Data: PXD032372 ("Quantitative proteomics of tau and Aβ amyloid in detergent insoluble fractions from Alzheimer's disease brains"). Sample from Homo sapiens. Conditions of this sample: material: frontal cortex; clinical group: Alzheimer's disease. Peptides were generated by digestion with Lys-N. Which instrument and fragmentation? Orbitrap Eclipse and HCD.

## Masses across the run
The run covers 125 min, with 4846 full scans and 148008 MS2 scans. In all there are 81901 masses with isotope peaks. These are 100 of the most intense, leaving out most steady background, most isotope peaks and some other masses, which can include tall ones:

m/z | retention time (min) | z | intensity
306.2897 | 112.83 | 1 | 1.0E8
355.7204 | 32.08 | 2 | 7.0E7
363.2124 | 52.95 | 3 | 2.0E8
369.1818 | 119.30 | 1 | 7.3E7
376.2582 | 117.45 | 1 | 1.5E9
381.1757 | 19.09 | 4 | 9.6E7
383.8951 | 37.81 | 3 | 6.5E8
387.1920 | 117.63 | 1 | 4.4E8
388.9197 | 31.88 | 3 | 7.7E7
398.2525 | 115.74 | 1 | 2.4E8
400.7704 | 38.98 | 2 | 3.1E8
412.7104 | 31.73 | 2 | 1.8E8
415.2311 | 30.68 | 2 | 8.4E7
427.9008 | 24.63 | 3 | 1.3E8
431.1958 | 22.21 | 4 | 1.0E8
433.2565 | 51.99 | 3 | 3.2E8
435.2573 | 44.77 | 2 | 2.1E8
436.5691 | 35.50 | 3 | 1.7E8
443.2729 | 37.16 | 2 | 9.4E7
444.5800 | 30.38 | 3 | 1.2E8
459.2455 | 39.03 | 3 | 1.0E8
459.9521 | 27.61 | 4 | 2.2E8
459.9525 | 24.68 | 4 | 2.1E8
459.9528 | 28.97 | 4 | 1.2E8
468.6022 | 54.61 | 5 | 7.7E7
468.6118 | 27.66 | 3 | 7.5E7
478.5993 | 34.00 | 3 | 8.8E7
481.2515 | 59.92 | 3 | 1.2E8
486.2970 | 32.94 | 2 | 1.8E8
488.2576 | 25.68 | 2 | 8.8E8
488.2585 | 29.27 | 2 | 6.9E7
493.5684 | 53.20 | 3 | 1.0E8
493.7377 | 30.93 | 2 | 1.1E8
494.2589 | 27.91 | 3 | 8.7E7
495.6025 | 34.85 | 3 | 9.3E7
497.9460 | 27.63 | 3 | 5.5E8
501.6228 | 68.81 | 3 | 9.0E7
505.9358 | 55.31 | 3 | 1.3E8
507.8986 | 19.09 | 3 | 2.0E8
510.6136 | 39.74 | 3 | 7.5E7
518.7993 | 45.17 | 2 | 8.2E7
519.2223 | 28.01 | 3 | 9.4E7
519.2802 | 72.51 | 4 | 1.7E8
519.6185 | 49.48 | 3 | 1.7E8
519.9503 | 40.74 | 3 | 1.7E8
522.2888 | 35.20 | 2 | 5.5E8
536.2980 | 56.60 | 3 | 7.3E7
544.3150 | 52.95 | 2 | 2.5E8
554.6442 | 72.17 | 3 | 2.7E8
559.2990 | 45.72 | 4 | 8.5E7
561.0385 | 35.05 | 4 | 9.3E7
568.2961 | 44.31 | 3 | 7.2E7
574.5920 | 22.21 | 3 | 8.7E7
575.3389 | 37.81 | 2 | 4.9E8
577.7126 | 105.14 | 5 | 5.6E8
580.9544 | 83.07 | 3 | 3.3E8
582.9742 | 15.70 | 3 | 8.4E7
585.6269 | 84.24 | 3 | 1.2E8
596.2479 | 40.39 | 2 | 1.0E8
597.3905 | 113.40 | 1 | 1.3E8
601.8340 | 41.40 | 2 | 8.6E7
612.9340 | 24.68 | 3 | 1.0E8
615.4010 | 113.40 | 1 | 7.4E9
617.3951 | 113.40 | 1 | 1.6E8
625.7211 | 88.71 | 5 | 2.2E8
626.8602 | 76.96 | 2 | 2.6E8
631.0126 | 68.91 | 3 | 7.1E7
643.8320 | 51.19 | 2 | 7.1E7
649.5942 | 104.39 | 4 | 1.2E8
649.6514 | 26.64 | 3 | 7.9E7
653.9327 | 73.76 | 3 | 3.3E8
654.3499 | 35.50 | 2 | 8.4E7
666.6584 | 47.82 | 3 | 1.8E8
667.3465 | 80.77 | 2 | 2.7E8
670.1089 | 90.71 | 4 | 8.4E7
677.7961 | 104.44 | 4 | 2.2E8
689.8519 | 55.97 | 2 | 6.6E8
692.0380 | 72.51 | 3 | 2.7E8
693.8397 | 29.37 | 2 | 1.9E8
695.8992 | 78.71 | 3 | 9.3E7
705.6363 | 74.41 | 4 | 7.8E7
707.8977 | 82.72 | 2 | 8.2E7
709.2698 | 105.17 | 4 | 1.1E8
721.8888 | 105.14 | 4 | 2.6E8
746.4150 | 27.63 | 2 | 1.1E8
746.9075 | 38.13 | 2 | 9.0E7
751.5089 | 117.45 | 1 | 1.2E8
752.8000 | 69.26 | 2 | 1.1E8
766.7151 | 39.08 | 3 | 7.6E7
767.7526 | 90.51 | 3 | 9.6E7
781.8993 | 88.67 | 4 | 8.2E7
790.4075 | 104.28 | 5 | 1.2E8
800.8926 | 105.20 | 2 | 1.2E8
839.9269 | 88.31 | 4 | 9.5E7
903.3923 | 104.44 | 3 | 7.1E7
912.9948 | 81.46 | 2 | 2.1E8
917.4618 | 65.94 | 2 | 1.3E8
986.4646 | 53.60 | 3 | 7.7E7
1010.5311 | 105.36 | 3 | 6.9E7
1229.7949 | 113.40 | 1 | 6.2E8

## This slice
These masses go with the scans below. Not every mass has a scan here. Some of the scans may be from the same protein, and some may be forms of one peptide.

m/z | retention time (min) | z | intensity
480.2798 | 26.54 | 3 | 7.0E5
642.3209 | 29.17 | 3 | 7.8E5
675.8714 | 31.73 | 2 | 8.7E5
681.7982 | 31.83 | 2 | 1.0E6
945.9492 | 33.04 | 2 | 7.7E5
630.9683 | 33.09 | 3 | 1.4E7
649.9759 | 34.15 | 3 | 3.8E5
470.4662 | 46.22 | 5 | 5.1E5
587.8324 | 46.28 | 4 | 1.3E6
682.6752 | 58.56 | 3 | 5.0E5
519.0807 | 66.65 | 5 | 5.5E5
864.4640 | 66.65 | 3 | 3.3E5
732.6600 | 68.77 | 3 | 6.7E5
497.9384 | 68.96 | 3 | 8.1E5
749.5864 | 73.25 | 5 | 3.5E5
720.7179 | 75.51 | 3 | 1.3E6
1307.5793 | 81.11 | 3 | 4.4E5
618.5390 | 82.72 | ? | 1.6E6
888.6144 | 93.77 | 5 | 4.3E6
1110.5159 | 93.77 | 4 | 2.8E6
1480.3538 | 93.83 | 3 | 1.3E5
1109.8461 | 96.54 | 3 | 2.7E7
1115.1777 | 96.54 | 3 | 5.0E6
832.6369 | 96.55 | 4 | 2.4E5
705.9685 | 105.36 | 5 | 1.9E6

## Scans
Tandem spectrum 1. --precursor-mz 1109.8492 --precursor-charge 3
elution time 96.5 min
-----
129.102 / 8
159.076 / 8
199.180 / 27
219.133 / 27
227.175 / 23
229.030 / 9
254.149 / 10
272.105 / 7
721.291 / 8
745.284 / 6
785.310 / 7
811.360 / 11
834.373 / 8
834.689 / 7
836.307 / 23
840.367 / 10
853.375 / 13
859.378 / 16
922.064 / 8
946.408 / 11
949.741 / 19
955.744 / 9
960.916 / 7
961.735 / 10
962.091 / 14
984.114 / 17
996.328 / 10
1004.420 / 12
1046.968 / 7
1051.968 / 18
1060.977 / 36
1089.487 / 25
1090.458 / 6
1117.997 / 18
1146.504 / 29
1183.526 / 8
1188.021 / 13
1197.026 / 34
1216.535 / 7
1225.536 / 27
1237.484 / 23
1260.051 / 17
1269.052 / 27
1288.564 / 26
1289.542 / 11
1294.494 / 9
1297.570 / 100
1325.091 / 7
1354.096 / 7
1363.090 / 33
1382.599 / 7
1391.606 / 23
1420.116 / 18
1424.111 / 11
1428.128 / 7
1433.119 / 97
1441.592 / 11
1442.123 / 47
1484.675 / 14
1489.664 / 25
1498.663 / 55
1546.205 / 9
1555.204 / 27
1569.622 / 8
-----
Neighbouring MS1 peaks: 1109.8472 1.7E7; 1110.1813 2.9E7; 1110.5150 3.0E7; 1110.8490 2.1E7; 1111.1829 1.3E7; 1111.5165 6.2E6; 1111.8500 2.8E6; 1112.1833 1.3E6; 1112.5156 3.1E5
Matched peaks:
219.133: y2 +IS
721.291: b6
836.307: b7 +D
996.328: b8 +C[Carbamidomethyl]
1237.484: b10 +LQ
1294.494: b11 +G
1441.592: b12 +F
1569.622: b13 +Q
785.310: b13++
960.916: b16++ +LTH
1004.420: b17++ +S
1060.977: b18++ +L
1089.487: b19++ +G
1117.997: b20++ +G
1146.504: b21++ +G
1197.026: b22++ +T
1225.536: b23++ +G
1269.052: b24++ +S
1297.570: b25++ +G
1363.090: b26++ +M
1391.606: b27++ +G
1442.123: b28++ +T
1498.663: b29++ +L
1555.204: b30++ +L
1051.968: b18-H2O++
1188.021: b22-H2O++
1216.535: b23-H2O++
1260.051: b24-H2O++
1288.564: b25-H2O++
1354.096: b26-H2O++
1382.599: b27-H2O++
1433.119: b28-H2O++
1489.664: b29-H2O++
1546.205: b30-H2O++
159.076: int. GT
199.180: int. LL-CO
227.175: int. LL
Potential peptides:
#1 KESESC[Carbamidomethyl]DC[Carbamidomethyl]LQGFQLTHSLGGGTGSGMGTLLIS (confident, 99%)
Source protein: Tubulin beta-2A chain (TUBB2A, Q13885) (or a close relative)

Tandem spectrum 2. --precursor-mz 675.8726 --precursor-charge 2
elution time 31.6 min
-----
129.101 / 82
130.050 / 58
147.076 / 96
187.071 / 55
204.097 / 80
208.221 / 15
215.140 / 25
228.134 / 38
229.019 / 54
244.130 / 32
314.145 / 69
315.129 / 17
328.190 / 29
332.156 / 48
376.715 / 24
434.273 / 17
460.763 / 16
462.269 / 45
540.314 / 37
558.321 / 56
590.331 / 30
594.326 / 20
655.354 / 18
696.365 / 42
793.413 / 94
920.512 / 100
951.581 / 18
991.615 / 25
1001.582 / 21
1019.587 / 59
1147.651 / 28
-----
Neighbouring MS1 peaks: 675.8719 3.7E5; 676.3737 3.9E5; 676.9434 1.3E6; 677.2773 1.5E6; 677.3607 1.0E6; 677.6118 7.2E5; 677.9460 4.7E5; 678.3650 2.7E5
Matched peaks:
147.076: y1 +Q
204.097: y2 +G
332.156: y3 +Q
696.365: y7
793.413: y8 +P
558.321: b5
328.190: b6++ +P
376.715: b7++ +P
920.512: b9 +PA
460.763: b9++
1019.587: b10 +V
1147.651: b11 +Q
130.050: y1-NH3
187.071: y2-NH3
314.145: y3-H2O
315.129: y3-NH3
540.314: b5-H2O
1001.582: b10-H2O
594.326: b12-NH3++
228.134: int. VQ
462.269: int. PPPAV
590.331: int. PPPAVQ
Potential peptides:
#1 KVQTTPPPAVQGQ (confident, 99%)
Source protein: AP2-associated protein kinase 1 (AAK1, Q2M2I8)

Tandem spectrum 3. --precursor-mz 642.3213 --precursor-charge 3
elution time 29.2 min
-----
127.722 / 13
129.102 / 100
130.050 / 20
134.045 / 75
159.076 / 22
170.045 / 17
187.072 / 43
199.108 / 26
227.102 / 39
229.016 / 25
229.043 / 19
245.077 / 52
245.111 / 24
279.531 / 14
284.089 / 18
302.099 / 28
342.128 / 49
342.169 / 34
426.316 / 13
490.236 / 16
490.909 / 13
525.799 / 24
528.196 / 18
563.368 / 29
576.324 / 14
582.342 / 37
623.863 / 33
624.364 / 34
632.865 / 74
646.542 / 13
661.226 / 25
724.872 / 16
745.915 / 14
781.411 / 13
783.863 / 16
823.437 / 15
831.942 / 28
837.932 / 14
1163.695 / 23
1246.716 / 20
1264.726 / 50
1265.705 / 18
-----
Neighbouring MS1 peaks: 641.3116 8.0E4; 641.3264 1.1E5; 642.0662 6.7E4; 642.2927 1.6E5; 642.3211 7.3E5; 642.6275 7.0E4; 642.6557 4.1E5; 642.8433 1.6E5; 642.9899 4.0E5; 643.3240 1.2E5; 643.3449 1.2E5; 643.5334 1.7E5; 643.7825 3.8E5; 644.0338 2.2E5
Matched peaks:
134.045: y1 +D
661.226: y6
426.316: b4
563.368: b5 +H
525.799: b9++
1163.695: b10 +I
582.342: b10++
1264.726: b11 +T
632.865: b11++
745.915: b13++ +PE
831.942: b15++ +DG
245.077: y2-H2O
302.099: y3-H2O
1246.716: b11-H2O
623.863: b11-H2O++
624.364: b11-NH3++
823.437: b15-NH3++
159.076: int. GE-CO
187.072: int. GE
199.108: int. TP
227.102: int. PE
342.128: int. PED
528.196: int. PEDGE
Potential peptides:
#1 KVVVHKETEITPEDGED (confident, 99%)
Source protein: Band 4.1-like protein 3 (EPB41L3, Q9Y2J2)

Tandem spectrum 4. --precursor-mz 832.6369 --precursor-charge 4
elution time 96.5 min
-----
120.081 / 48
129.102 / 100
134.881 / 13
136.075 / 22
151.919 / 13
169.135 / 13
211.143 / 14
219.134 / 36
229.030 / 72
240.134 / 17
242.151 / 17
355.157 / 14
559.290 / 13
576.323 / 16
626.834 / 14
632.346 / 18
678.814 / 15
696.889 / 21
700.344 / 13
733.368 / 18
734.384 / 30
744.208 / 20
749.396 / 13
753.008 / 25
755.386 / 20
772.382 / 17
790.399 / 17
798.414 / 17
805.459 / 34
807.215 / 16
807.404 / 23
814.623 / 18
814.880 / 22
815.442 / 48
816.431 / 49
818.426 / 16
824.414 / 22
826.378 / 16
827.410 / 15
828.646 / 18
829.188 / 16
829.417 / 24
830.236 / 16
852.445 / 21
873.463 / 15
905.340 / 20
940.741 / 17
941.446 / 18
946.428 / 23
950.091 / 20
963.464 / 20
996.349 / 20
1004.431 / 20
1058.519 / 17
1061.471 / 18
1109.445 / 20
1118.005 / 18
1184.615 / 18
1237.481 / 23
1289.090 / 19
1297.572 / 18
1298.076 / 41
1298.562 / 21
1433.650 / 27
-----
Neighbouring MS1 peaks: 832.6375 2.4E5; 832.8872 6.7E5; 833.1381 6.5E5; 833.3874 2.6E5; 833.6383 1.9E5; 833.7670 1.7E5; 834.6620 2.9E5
The same neutral mass as scan 1, at another charge and at about the same time. The peaks in common include that scan's b8, b10, b17++, b20++, b25++ and y2.
Matched peaks:
219.134: y2 +IS
996.349: b8
1109.445: b9 +L
1237.481: b10 +Q
1004.431: b17++
1118.005: b20++ +LGG
1297.572: b25++
240.134: b2-H2O
120.081: imm. F
1298.076: b25++ M+1
Potential peptides:
#1 KESESC[Carbamidomethyl]DC[Carbamidomethyl]LQGFQLTHSLGGGTGSGMGTLLIS (tentative, 60%)
Source protein: Tubulin beta-2A chain (TUBB2A, Q13885) (or a close relative), if the peptide is right

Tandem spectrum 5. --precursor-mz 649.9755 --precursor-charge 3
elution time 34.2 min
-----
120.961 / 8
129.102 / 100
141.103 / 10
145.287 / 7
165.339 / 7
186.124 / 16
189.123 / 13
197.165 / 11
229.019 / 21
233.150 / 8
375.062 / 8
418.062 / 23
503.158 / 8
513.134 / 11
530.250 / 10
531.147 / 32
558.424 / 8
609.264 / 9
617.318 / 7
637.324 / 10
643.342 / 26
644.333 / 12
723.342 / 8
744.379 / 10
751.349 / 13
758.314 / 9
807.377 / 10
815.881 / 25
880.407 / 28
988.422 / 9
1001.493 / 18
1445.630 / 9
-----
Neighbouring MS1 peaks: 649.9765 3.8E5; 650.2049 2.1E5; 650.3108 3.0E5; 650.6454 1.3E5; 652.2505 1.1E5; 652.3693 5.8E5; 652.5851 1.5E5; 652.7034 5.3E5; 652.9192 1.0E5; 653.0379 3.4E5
Matched peaks:
189.123: y2 +VA
186.124: b2 +GK
530.250: b6
643.342: b7 +L
744.379: b8 +T
1001.493: b11 +EGA
751.349: b16++
815.881: b17++ +E
880.407: b18++ +E
807.377: b17-NH3++
Potential peptides:
#1 GKEGSALTEGAKEEGGEEVA (leaning, 70%)
#2 [Carbamidomethyl]-KEGSALTEGAKEEGGEEVA (doubtful, 10%)
#3 KE[Carbamidomethyl]GSALTEGAKEEGGEEVA (doubtful, 5%)

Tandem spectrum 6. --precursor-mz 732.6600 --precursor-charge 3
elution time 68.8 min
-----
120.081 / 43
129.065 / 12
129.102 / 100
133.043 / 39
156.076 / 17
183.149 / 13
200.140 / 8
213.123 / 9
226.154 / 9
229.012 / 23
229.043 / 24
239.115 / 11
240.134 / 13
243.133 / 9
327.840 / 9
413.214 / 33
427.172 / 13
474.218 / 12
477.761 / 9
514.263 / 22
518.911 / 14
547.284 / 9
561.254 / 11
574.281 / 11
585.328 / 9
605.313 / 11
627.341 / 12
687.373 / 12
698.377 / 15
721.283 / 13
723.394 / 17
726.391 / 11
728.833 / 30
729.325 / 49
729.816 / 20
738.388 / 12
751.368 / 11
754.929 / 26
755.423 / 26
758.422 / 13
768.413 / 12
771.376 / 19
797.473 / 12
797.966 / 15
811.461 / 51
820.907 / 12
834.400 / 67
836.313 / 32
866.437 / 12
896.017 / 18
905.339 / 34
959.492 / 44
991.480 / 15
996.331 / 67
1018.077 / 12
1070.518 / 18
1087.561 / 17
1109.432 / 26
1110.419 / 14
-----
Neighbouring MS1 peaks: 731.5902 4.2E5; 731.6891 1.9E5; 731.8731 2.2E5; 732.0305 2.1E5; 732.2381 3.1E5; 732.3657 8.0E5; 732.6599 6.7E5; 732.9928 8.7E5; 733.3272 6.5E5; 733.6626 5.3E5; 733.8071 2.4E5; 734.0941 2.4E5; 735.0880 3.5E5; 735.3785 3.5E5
Compared with scan 1, this peptide measures about 1131.57 Da lighter. Shared peaks include scan 1's b6, b7 and b8.
Matched peaks:
413.214: y4
514.263: y5 +T
627.341: y6 +L
959.492: y9 +GFQ
1087.561: y10 +Q
474.218: b4
561.254: b5 +S
721.283: b6 +C[Carbamidomethyl]
836.313: b7 +D
996.331: b8 +C[Carbamidomethyl]
1109.432: b9 +L
738.388: y7-NH3
1070.518: y10-NH3
240.134: b2-H2O
120.081: imm. F
133.043: imm. C(cam)
Potential peptides:
#1 KESESC[Carbamidomethyl]DC[Carbamidomethyl]LQGFQLTHSLG (confident, 99%)
Source protein: Tubulin beta-2A chain (TUBB2A, Q13885) (or a close relative)

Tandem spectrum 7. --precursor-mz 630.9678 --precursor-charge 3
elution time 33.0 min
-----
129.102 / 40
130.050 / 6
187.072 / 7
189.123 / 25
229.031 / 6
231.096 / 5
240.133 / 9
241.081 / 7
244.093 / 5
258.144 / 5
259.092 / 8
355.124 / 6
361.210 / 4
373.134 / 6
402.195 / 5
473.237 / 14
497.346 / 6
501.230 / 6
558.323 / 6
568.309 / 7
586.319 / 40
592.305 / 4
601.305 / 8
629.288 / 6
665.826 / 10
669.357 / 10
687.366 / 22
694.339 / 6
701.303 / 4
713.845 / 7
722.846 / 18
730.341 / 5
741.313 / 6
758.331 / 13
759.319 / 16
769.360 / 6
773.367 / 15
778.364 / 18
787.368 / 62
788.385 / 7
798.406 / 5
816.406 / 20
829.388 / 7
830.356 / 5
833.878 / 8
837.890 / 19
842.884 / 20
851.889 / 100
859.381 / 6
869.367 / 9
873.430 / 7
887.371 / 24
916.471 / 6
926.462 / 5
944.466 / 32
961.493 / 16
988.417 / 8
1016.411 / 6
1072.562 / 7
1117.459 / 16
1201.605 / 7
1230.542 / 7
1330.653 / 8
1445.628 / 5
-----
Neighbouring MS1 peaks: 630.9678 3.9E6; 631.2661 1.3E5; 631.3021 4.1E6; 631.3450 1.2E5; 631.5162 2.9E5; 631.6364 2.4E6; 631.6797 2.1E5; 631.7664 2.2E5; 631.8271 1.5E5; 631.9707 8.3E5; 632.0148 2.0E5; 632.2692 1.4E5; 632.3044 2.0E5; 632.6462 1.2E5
Matched peaks:
189.123: y2 +VA
258.144: b2 +KE
402.195: b4 +GS
473.237: b5 +A
586.319: b6 +L
687.366: b7 +T
816.406: b8 +E
873.430: b9 +G
944.466: b10 +A
1072.562: b11 +K
1201.605: b12 +E
601.305: b12++
1330.653: b13 +E
665.826: b13++
694.339: b14++ +G
722.846: b15++ +G
787.368: b16++ +E
851.889: b17++ +E
240.133: b2-H2O
568.309: b6-H2O
669.357: b7-H2O
926.462: b10-H2O
592.305: b12-H2O++
713.845: b15-H2O++
778.364: b16-H2O++
842.884: b17-H2O++
558.323: a6
916.471: a10
187.072: int. EG
231.096: int. TE
241.081: int. EE-H2O
244.093: int. EGG
259.092: int. EE
373.134: int. EEGG
Potential peptides:
#1 KEGSALTEGAKEEGGEEVA (confident, 99%)
Source protein: Band 4.1-like protein 3 (EPB41L3, Q9Y2J2)

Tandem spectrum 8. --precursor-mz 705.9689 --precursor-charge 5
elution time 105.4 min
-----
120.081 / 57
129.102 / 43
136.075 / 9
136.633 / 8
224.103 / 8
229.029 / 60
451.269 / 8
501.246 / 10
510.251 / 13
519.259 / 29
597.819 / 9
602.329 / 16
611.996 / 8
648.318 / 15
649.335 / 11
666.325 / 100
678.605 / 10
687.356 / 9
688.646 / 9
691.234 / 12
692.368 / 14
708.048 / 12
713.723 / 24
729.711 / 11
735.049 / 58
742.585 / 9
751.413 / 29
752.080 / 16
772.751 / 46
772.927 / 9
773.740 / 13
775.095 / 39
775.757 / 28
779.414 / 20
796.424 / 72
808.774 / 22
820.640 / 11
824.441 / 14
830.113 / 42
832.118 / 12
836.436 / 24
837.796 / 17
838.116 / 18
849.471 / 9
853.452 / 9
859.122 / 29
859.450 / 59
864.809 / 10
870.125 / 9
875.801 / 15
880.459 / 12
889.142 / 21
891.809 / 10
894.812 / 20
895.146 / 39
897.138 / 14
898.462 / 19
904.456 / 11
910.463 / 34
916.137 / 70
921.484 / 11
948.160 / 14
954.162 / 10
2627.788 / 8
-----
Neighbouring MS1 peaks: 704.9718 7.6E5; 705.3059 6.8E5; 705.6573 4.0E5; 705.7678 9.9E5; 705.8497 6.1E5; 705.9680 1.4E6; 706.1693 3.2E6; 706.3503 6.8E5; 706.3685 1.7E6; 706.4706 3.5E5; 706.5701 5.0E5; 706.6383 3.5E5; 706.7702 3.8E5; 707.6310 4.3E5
Matched peaks:
692.368: y16+++
735.049: y17+++ +Q
772.751: y18+++ +I
796.424: y19+++ +A
830.113: y20+++ +T
859.122: y21+++ +S
897.138: y22+++ +N
916.137: y23+++ +G
519.259: b5
666.325: b6 +F
779.414: b7 +I
836.436: b8 +G
501.246: b5-H2O
648.318: b6-H2O
510.251: b10-H2O++
120.081: imm. F
859.450: y21+++ M+1
Potential peptides:
#1 KMSATFIGNSTAIQELFKRISEQFTAM[Oxidation]FRR isolated at M+1 (fairly confident, 90%)
Source protein: Tubulin beta-2A chain (TUBB2A, Q13885) (or a close relative)

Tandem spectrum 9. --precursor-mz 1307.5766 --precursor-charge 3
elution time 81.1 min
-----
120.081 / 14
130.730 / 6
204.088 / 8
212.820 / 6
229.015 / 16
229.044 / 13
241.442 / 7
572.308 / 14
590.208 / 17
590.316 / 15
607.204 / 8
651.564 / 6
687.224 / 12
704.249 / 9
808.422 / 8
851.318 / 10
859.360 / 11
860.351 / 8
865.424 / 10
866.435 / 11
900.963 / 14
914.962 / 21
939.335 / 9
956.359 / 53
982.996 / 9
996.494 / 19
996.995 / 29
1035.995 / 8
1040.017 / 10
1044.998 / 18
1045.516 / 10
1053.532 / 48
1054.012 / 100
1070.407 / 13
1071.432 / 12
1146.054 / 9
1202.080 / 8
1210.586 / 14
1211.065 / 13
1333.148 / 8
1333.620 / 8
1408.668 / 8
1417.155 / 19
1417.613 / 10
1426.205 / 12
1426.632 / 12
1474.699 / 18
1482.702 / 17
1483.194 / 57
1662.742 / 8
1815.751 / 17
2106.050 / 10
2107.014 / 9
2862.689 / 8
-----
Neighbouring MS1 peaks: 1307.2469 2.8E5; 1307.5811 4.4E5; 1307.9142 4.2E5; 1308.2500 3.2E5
Matched peaks:
956.359: y8
1070.407: y9 +N
590.316: b6
865.424: b17++
914.962: b18++ +V
996.494: b19++ +Y
2107.014: b20 +N[Deamidated]
1054.012: b20++
1146.054: b22++ +PS
1210.586: b23++ +E
1483.194: b28++
1662.742: b31++ +PFD
939.335: y8-NH3
572.308: b6-H2O
1044.998: b20-H2O++
1202.080: b23-NH3++
1417.155: b27-H2O++
590.208: int. PFDDD
704.249: int. PFDDDN
120.081: imm. F
996.995: b19++ M+1
Potential peptides:
#1 KSATTTPSGSPRTSQQNVYN[Deamidated]PSEGSTWNPFDDDNFS (fairly confident, 90%)
Source protein: AP2-associated protein kinase 1 (AAK1, Q2M2I8)

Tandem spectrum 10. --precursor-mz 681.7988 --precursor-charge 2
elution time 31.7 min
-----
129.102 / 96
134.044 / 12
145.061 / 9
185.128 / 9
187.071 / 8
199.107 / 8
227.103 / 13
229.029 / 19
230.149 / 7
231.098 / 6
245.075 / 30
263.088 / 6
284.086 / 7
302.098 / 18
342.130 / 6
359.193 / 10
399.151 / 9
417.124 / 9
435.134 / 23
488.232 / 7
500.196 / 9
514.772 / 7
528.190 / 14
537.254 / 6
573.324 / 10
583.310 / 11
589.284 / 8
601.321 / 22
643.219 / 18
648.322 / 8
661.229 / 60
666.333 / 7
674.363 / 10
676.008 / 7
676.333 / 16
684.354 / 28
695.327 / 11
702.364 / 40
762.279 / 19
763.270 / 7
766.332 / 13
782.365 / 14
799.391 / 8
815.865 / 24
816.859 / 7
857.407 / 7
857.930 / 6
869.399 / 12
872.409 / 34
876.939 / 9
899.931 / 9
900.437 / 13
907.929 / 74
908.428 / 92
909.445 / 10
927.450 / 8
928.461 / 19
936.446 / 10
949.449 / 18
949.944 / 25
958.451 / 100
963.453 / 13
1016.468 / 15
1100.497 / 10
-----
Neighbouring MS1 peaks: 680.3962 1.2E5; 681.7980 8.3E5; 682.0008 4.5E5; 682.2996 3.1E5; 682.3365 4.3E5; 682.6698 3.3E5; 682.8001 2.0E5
Relative to scan 3, the neutral mass is about 562.36 Da lighter. Shared peaks include scan 3's y1 and y6. Shifted by that mass: that scan's b11 to 702.364 (b6 here).
Matched peaks:
134.044: y1 +D
263.088: y2 +E
435.134: y4 +DG
661.229: y6 +PE
762.279: y7 +T
359.193: b3 +KET
488.232: b4 +E
601.321: b5 +I
702.364: b6 +T
928.461: b8 +PE
1100.497: b10 +DG
245.075: y2-H2O
302.098: y3-H2O
417.124: y4-H2O
643.219: y6-H2O
583.310: b5-H2O
684.354: b6-H2O
230.149: a2
573.324: a5
342.130: int. PED
399.151: int. PEDG
528.190: int. PEDGE
Potential peptides:
#1 KETEITPEDGED (confident, 99%)
Source protein: Band 4.1-like protein 3 (EPB41L3, Q9Y2J2)
Likely interfering peptide: KTALVERDDFSSGTSSRST, charge 3, m/z 682.00; its peaks: y7 695.327, y8 782.365, y9 869.399, y10 1016.468

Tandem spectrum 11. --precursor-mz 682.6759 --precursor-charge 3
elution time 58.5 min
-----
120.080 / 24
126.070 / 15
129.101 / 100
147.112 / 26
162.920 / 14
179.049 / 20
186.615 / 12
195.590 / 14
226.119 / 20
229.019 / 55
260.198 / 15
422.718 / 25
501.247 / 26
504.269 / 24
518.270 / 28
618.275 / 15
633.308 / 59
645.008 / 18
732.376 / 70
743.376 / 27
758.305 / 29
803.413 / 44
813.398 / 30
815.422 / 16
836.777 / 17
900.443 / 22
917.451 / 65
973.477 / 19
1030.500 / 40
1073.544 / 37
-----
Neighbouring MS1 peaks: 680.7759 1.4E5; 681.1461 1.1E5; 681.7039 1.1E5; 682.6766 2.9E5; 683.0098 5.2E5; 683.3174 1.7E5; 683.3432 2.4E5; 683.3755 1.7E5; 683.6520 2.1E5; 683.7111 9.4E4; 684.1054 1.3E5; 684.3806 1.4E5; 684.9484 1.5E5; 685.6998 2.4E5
Matched peaks:
147.112: y1 +K
260.198: y2 +I
504.269: y4 +DE
633.308: y5 +E
732.376: y6 +V
803.413: y7 +A
917.451: y8 +N
1073.544: y10 +GV
518.270: b4
743.376: b6 +PQ
422.718: b7++ +T
973.477: b8 +E
1030.500: b9 +G
129.101: y1-H2O
900.443: y8-NH3
813.398: y15-NH3++
501.247: b4-NH3
226.119: int. PQ
120.080: imm. F
Potential peptides:
#1 KFQNPQTEGVNAVEDEIK (confident, 99%)
Source protein: AP2-associated protein kinase 1 (AAK1, Q2M2I8)

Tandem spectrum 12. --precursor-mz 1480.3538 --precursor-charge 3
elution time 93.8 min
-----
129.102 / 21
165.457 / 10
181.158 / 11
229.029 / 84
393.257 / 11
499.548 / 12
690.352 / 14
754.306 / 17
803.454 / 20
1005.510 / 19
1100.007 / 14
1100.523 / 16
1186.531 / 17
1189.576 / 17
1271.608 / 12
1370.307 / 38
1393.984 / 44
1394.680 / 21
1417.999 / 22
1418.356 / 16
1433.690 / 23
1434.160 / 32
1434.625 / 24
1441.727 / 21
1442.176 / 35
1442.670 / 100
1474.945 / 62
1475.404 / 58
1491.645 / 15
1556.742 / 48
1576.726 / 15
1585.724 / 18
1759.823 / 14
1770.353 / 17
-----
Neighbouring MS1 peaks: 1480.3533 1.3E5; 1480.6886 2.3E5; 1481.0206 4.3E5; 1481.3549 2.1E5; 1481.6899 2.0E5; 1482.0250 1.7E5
Matched peaks:
1189.576: y21++
1442.176: y26++
690.352: b5
803.454: b6 +I
1005.510: b8 +SD
1271.608: b10 +EH
1441.727: b12 +GI
1556.742: b13 +D
1100.007: b19++
1442.670: y26++ M+1
Potential peptides:
#1 KFWEVISDEHGIDPTGSYHGDSDLQLERINVYYNEAAGN (tentative, 60%)
Source protein: Tubulin beta-2A chain (TUBB2A, Q13885), if the peptide is right

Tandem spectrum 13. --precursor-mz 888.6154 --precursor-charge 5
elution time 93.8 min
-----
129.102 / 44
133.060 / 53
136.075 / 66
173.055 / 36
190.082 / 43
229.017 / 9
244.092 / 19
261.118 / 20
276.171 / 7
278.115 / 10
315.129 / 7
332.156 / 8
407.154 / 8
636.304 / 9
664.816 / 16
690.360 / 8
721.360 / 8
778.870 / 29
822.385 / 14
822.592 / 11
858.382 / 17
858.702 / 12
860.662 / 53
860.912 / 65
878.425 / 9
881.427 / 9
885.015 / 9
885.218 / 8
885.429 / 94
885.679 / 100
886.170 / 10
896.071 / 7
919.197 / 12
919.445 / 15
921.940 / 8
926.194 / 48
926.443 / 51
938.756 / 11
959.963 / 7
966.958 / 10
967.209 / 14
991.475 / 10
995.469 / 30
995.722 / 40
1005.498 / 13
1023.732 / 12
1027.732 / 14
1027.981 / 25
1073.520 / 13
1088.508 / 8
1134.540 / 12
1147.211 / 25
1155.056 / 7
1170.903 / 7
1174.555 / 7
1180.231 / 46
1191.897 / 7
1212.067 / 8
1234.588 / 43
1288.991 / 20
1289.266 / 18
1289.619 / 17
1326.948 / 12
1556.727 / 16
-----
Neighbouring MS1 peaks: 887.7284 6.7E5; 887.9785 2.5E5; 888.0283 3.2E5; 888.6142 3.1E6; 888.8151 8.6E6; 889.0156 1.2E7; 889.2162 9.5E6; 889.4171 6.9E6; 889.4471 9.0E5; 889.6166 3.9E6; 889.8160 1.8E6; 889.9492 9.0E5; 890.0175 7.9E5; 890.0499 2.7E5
Matched peaks:
133.060: y1 +N
190.082: y2 +G
261.118: y3 +A
332.156: y4 +A
991.475: y17++
276.171: b2 +KF
690.360: b5 +WEV
1005.498: b8 +ISD
1134.540: b9 +E
636.304: b10++ +H
664.816: b11++ +G
721.360: b12++ +I
1556.727: b13 +D
778.870: b13++
858.382: b23+++
896.071: b24+++ +L
938.756: b25+++ +Q
1147.211: b30+++
1180.231: b31+++ +V
1234.588: b32+++ +Y
1326.948: b34+++ +YN
173.055: y2-NH3
244.092: y3-NH3
315.129: y4-NH3
885.015: precursor-H2O^5
885.218: precursor-NH3^5
407.154: int. YNE
136.075: imm. Y
Potential peptides:
#1 KFWEVISDEHGIDPTGSYHGDSDLQLERINVYYNEAAGN (confident, 99%)
Source protein: Tubulin beta-2A chain (TUBB2A, Q13885)

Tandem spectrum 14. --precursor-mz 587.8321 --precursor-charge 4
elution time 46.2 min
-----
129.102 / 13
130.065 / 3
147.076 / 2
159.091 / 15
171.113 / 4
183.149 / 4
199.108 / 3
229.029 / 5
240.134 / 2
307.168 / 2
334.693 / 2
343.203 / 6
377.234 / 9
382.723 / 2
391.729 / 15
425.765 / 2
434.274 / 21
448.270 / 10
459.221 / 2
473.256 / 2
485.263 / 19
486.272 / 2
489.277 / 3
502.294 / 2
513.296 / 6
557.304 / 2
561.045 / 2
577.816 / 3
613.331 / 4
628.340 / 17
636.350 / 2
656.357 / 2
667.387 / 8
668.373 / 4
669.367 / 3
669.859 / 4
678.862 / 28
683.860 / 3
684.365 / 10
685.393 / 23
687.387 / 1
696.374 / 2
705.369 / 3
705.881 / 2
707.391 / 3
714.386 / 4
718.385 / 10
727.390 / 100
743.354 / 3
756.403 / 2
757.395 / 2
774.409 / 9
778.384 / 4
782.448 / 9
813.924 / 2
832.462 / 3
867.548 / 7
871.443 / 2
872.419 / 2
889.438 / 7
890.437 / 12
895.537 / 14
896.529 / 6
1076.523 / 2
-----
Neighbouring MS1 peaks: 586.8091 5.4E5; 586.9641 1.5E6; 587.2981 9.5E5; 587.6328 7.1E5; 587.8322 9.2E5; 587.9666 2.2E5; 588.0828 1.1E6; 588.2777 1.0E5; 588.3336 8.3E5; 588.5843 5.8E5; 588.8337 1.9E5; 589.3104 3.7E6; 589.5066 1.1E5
Matched peaks:
513.296: y9++
577.816: y10++ +E
628.340: y11++ +T
678.862: y12++ +T
727.390: y13++ +P
485.263: y13+++
832.462: y15++ +PI
685.393: b6
343.203: b6++
782.448: b7 +P
391.729: b7++
895.537: b8 +I
448.270: b8++
756.403: b14++
636.350: y5-NH3
707.391: y6-NH3
669.859: y12-H2O++
718.385: y13-H2O++
667.387: b6-H2O
668.373: b6-NH3
334.693: b6-NH3++
382.723: b7-H2O++
171.113: int. PT-CO
199.108: int. PT
Potential peptides:
#1 KARLTDPIPTTETSIAPRQRP (fairly confident, 90%)
Source protein: AP2-associated protein kinase 1 (AAK1, Q2M2I8)

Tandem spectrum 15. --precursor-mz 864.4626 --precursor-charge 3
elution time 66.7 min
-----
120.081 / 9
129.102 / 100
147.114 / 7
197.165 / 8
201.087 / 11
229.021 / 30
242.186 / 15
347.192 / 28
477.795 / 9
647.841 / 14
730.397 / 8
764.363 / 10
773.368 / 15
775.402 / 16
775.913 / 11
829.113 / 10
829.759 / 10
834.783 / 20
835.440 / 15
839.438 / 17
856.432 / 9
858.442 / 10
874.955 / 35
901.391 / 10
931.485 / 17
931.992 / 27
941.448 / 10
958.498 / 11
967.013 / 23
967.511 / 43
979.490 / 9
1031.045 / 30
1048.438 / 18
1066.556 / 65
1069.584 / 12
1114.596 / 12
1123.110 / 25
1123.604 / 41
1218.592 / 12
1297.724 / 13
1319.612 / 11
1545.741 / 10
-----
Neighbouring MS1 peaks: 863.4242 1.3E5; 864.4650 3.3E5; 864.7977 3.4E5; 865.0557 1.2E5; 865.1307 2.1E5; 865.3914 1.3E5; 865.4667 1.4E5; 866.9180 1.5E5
Matched peaks:
347.192: y3 +KEA
730.397: y7
647.841: y12++
477.795: b9++
1069.584: b10 +D
1297.724: b12 +ID
775.402: b14++ +HD
839.438: b15++ +Q
874.955: b16++ +A
931.485: b17++ +L
967.013: b18++ +A
1031.045: b19++ +Q
1066.556: b20++ +A
1123.110: b21++ +I
201.087: y2-H2O
958.498: b18-NH3++
1114.596: b21-NH3++
242.186: int. IK
931.992: b17++ M+1
967.511: b18++ M+1
1123.604: b21++ M+1
Potential peptides:
#1 KRIVITGDADIDHDQALAQAIKEA (fairly confident, 90%)
Source protein: Band 4.1-like protein 3 (EPB41L3, Q9Y2J2)

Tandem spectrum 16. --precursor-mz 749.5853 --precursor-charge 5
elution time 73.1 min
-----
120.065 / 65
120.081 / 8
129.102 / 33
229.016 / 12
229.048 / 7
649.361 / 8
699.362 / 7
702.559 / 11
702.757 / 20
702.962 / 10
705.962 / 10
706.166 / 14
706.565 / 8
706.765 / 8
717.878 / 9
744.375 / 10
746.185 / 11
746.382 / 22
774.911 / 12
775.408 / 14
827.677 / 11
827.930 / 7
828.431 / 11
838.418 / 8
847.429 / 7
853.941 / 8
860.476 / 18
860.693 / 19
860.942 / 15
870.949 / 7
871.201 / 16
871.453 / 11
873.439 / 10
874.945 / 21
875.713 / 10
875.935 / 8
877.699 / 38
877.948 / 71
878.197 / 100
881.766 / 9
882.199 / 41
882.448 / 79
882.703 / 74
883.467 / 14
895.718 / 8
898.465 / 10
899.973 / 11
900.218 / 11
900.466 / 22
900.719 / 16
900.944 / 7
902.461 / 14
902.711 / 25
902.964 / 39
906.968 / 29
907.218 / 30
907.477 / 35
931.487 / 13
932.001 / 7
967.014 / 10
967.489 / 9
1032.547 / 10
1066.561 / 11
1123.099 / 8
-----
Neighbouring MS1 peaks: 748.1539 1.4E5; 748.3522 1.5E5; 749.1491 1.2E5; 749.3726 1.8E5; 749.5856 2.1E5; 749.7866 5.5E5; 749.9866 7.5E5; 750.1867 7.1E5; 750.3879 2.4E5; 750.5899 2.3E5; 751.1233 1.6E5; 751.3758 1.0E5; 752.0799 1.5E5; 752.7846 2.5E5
Relative to scan 15, the neutral mass is about 1152.52 Da heavier. Shared peaks include that scan's b14++, b16++, b17++, b18++, b20++ and b21++.
Matched peaks:
120.065: y1 +T
649.361: b12++
717.878: b13++ +H
775.408: b14++ +D
874.945: b16++ +QA
931.487: b17++ +L
967.014: b18++ +A
1066.561: b20++ +QA
1123.099: b21++ +I
1032.547: b28+++
746.185: precursor-NH3^5
746.382: precursor-NH3^5 M+1
Potential peptides:
#1 KRIVITGDADIDHDQALAQAIKEAKEQHPDMSVT (fairly confident, 90%)
Source protein: Band 4.1-like protein 3 (EPB41L3, Q9Y2J2)

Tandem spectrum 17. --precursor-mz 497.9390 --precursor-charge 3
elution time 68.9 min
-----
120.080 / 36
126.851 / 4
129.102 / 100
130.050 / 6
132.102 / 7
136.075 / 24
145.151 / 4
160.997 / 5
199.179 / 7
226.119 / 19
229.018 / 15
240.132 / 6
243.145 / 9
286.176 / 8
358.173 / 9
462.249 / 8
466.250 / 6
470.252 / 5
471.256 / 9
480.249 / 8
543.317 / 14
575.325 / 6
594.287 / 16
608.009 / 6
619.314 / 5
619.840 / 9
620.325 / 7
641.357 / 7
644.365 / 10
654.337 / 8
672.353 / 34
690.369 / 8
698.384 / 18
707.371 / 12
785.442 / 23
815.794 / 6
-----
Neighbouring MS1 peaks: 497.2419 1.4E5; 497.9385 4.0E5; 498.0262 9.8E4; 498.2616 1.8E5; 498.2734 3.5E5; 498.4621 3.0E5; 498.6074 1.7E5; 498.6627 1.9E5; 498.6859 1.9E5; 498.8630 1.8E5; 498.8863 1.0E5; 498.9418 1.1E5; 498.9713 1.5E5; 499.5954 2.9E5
Matched peaks:
480.249: y4
594.287: y5 +N
707.371: y6 +L
543.317: b5
672.353: b6 +E
785.442: b7 +L
466.250: y8-H2O++
654.337: b6-H2O
619.840: b11-NH3++
644.365: a6
286.176: int. LTA
358.173: int. NKD
471.256: int. LNKD
120.080: imm. F
Potential peptides:
#1 KLTAEELLNKDFA (fairly confident, 90%)
Source protein: AP2-associated protein kinase 1 (AAK1, Q2M2I8)

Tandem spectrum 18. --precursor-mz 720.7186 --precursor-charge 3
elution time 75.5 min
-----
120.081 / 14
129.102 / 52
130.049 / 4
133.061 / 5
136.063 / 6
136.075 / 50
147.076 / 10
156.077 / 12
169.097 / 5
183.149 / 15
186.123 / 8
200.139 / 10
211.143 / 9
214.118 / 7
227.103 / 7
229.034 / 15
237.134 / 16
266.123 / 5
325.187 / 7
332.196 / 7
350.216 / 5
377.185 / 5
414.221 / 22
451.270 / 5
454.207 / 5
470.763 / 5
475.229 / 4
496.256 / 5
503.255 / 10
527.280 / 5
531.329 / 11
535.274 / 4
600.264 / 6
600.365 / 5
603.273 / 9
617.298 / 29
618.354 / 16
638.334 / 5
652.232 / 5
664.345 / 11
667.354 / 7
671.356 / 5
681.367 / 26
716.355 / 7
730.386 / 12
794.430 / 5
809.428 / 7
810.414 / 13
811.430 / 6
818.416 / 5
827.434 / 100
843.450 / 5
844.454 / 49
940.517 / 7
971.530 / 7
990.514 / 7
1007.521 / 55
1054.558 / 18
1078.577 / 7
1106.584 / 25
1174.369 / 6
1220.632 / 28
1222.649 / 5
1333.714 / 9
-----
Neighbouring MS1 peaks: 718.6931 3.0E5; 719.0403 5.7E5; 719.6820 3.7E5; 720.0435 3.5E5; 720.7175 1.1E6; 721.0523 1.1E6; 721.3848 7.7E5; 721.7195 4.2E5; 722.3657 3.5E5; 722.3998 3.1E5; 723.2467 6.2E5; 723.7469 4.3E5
Matched peaks:
147.076: y1 +Q
332.196: y3 +GK
503.255: y5 +GN
617.298: y6 +N
730.386: y7 +I
827.434: y8 +P
414.221: y8++
940.517: y9 +L
470.763: y9++
1054.558: y10 +N
200.139: b2 +KA
531.329: b5 +FLA
618.354: b6 +S
844.454: b8 +PE
1007.521: b9 +Y
1106.584: b10 +V
1220.632: b11 +N
1333.714: b12 +L
667.354: b12++
130.049: y1-NH3
600.264: y6-NH3
810.414: y8-NH3
183.149: int. LP-CO
186.123: int. GK
211.143: int. LP
214.118: int. VN
227.103: int. PE
325.187: int. NLP
603.273: int. PEYVN
716.355: int. PEYVNL
120.081: imm. F
136.075: imm. Y
Potential peptides:
#1 KAFLASPEYVNLPINGNGKQ (confident, 99%)
Source protein: Glutathione S-transferase P (GSTP1, P09211)

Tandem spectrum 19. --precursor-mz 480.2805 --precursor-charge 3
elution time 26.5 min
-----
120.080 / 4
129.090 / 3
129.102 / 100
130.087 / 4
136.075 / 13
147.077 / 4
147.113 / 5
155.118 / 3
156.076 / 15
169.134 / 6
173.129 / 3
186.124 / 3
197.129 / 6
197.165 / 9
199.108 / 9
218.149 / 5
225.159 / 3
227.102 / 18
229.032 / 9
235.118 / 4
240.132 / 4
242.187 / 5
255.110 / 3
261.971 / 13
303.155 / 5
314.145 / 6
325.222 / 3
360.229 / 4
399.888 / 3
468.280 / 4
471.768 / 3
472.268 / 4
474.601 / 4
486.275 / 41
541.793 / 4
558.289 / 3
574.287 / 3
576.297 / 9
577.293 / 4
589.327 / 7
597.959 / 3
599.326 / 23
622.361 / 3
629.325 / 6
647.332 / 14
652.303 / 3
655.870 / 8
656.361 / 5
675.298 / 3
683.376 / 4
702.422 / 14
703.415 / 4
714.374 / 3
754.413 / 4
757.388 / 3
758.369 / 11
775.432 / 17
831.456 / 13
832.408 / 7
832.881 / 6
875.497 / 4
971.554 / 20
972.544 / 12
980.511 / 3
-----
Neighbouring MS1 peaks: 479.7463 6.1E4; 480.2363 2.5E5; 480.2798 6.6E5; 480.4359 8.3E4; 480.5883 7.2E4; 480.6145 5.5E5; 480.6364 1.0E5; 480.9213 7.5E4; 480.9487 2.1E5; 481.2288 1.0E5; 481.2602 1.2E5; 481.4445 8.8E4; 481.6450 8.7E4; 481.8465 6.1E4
Matched peaks:
147.113: y1 +K
218.149: y2 +A
360.229: y4 +AA
576.297: y6 +SE
647.332: y7 +A
775.432: y8 +K
971.554: y10 +PV
486.275: y10++
599.326: y12++ +PE
399.888: y12+++
655.870: y13++ +L
242.187: b2 +KL
468.280: b4 +PE
129.102: y1-H2O
130.087: y1-NH3
558.289: y6-H2O
629.325: y7-H2O
541.793: y11-H2O++
225.159: b2-NH3
474.601: precursor-NH3+++
325.222: int. PVK
Potential peptides:
#1 KLPEPVKASEAAAK (confident, 99%)
Source protein: AP2-associated protein kinase 1 (AAK1, Q2M2I8)

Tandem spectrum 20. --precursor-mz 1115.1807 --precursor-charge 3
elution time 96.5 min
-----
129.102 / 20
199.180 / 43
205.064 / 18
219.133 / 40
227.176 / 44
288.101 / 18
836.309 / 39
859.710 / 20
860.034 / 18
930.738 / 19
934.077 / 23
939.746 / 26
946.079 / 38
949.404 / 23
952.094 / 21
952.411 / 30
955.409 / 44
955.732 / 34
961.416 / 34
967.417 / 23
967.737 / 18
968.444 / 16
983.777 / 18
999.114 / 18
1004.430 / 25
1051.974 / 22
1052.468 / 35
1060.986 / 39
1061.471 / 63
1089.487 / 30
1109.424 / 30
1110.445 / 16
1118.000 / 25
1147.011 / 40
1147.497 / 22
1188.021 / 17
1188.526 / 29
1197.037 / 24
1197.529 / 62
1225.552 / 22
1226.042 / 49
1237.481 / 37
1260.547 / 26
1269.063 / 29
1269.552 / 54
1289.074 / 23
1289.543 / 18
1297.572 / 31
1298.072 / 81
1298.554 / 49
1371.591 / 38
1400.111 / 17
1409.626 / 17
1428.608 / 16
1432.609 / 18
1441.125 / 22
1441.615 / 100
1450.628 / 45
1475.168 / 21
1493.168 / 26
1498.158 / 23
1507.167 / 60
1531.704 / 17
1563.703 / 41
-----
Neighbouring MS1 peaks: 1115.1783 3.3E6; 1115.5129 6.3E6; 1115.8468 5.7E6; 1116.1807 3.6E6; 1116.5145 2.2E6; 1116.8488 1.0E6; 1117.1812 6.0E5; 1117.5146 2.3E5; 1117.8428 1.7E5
Against scan 1, this peptide measures about 15.99 Da heavier. Shared peaks include that scan's b18++, b19++, b20++, b22++, b23++, b24++, b25++ and y2.
Matched peaks:
219.133: y2 +IS
836.309: b7
1109.424: b9 +C[Carbamidomethyl]L
1237.481: b10 +Q
1004.430: b17++
1060.986: b18++ +L
1089.487: b19++ +G
1118.000: b20++ +G
1197.037: b22++ +GT
1225.552: b23++ +G
1269.063: b24++ +S
1297.572: b25++ +G
952.411: b16-NH3++
1051.974: b18-H2O++
1052.468: b18-NH3++
1188.021: b22-H2O++
1188.526: b22-NH3++
1260.547: b24-NH3++
1289.074: b25-NH3++
1441.125: b28-H2O++
1441.615: b28-NH3++
1498.158: b29-NH3++
1197.529: b22++ M+1
1298.072: b25++ M+1
Potential peptides:
#1 KESESC[Carbamidomethyl]DC[Carbamidomethyl]LQGFQLTHSLGGGTGSGM[Oxidation]GTLLIS (fairly confident, 90%)
Source protein: Tubulin beta-2A chain (TUBB2A, Q13885) (or a close relative)

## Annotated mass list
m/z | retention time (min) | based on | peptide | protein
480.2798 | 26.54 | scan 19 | KLPEPVKASEAAAK | AAK1
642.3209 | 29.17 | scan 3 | KVVVHKETEITPEDGED | EPB41L3
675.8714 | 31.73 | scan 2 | KVQTTPPPAVQGQ | AAK1
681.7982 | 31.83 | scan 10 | KETEITPEDGED | EPB41L3
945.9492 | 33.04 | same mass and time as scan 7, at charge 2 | KEGSALTEGAKEEGGEEVA | EPB41L3
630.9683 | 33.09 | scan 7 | KEGSALTEGAKEEGGEEVA | EPB41L3
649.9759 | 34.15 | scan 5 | GKEGSALTEGAKEEGGEEVA (uncertain) | -
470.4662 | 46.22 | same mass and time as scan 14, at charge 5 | KARLTDPIPTTETSIAPRQRP | AAK1
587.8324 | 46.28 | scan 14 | KARLTDPIPTTETSIAPRQRP | AAK1
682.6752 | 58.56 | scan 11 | KFQNPQTEGVNAVEDEIK | AAK1
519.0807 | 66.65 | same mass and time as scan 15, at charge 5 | KRIVITGDADIDHDQALAQAIKEA | EPB41L3
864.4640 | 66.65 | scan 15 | KRIVITGDADIDHDQALAQAIKEA | EPB41L3
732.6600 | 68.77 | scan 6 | KESESC[Carbamidomethyl]DC[Carbamidomethyl]LQGFQLTHSLG | TUBB2A (or a close relative)
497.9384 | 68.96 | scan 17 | KLTAEELLNKDFA | AAK1
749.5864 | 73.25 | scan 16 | KRIVITGDADIDHDQALAQAIKEAKEQHPDMSVT | EPB41L3
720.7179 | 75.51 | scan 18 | KAFLASPEYVNLPINGNGKQ | GSTP1
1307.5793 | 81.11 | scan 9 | KSATTTPSGSPRTSQQNVYN[Deamidated]PSEGSTWNPFDDDNFS | AAK1
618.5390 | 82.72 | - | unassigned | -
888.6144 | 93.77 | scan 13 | KFWEVISDEHGIDPTGSYHGDSDLQLERINVYYNEAAGN | TUBB2A
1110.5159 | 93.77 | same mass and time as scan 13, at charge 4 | KFWEVISDEHGIDPTGSYHGDSDLQLERINVYYNEAAGN | TUBB2A
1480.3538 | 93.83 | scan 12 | KFWEVISDEHGIDPTGSYHGDSDLQLERINVYYNEAAGN (uncertain) | TUBB2A, if the peptide is right
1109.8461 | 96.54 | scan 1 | KESESC[Carbamidomethyl]DC[Carbamidomethyl]LQGFQLTHSLGGGTGSGMGTLLIS | TUBB2A (or a close relative)
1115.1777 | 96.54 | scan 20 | KESESC[Carbamidomethyl]DC[Carbamidomethyl]LQGFQLTHSLGGGTGSGM[Oxidation]GTLLIS | TUBB2A (or a close relative)
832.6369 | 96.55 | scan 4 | KESESC[Carbamidomethyl]DC[Carbamidomethyl]LQGFQLTHSLGGGTGSGMGTLLIS (uncertain) | TUBB2A (or a close relative), if the peptide is right
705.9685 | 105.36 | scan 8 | KMSATFIGNSTAIQELFKRISEQFTAM[Oxidation]FRR isolated at M+1 | TUBB2A (or a close relative)

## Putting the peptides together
- Scans 1, 6, 8, 13 and 20: 4 peptides of Tubulin beta-2A chain (TUBB2A, Q13885). These scans cover residues 19-57, 122-153 and 362-391 of its 445 residues. 3 of the peptides could also come from a close relative. Scans 4 and 12 may belong here too.
- Scans 2, 9, 11, 14, 17 and 19: 6 peptides of AP2-associated protein kinase 1 (AAK1, Q2M2I8). These scans cover residues 201-218, 332-345, 350-370, 602-614 and 669-717 of its 961 residues.
- Scans 3, 7, 10, 15 and 16: 5 peptides of Band 4.1-like protein 3 (EPB41L3, Q9Y2J2). These scans cover residues 892-910 and 1037-1087 of its 1087 residues.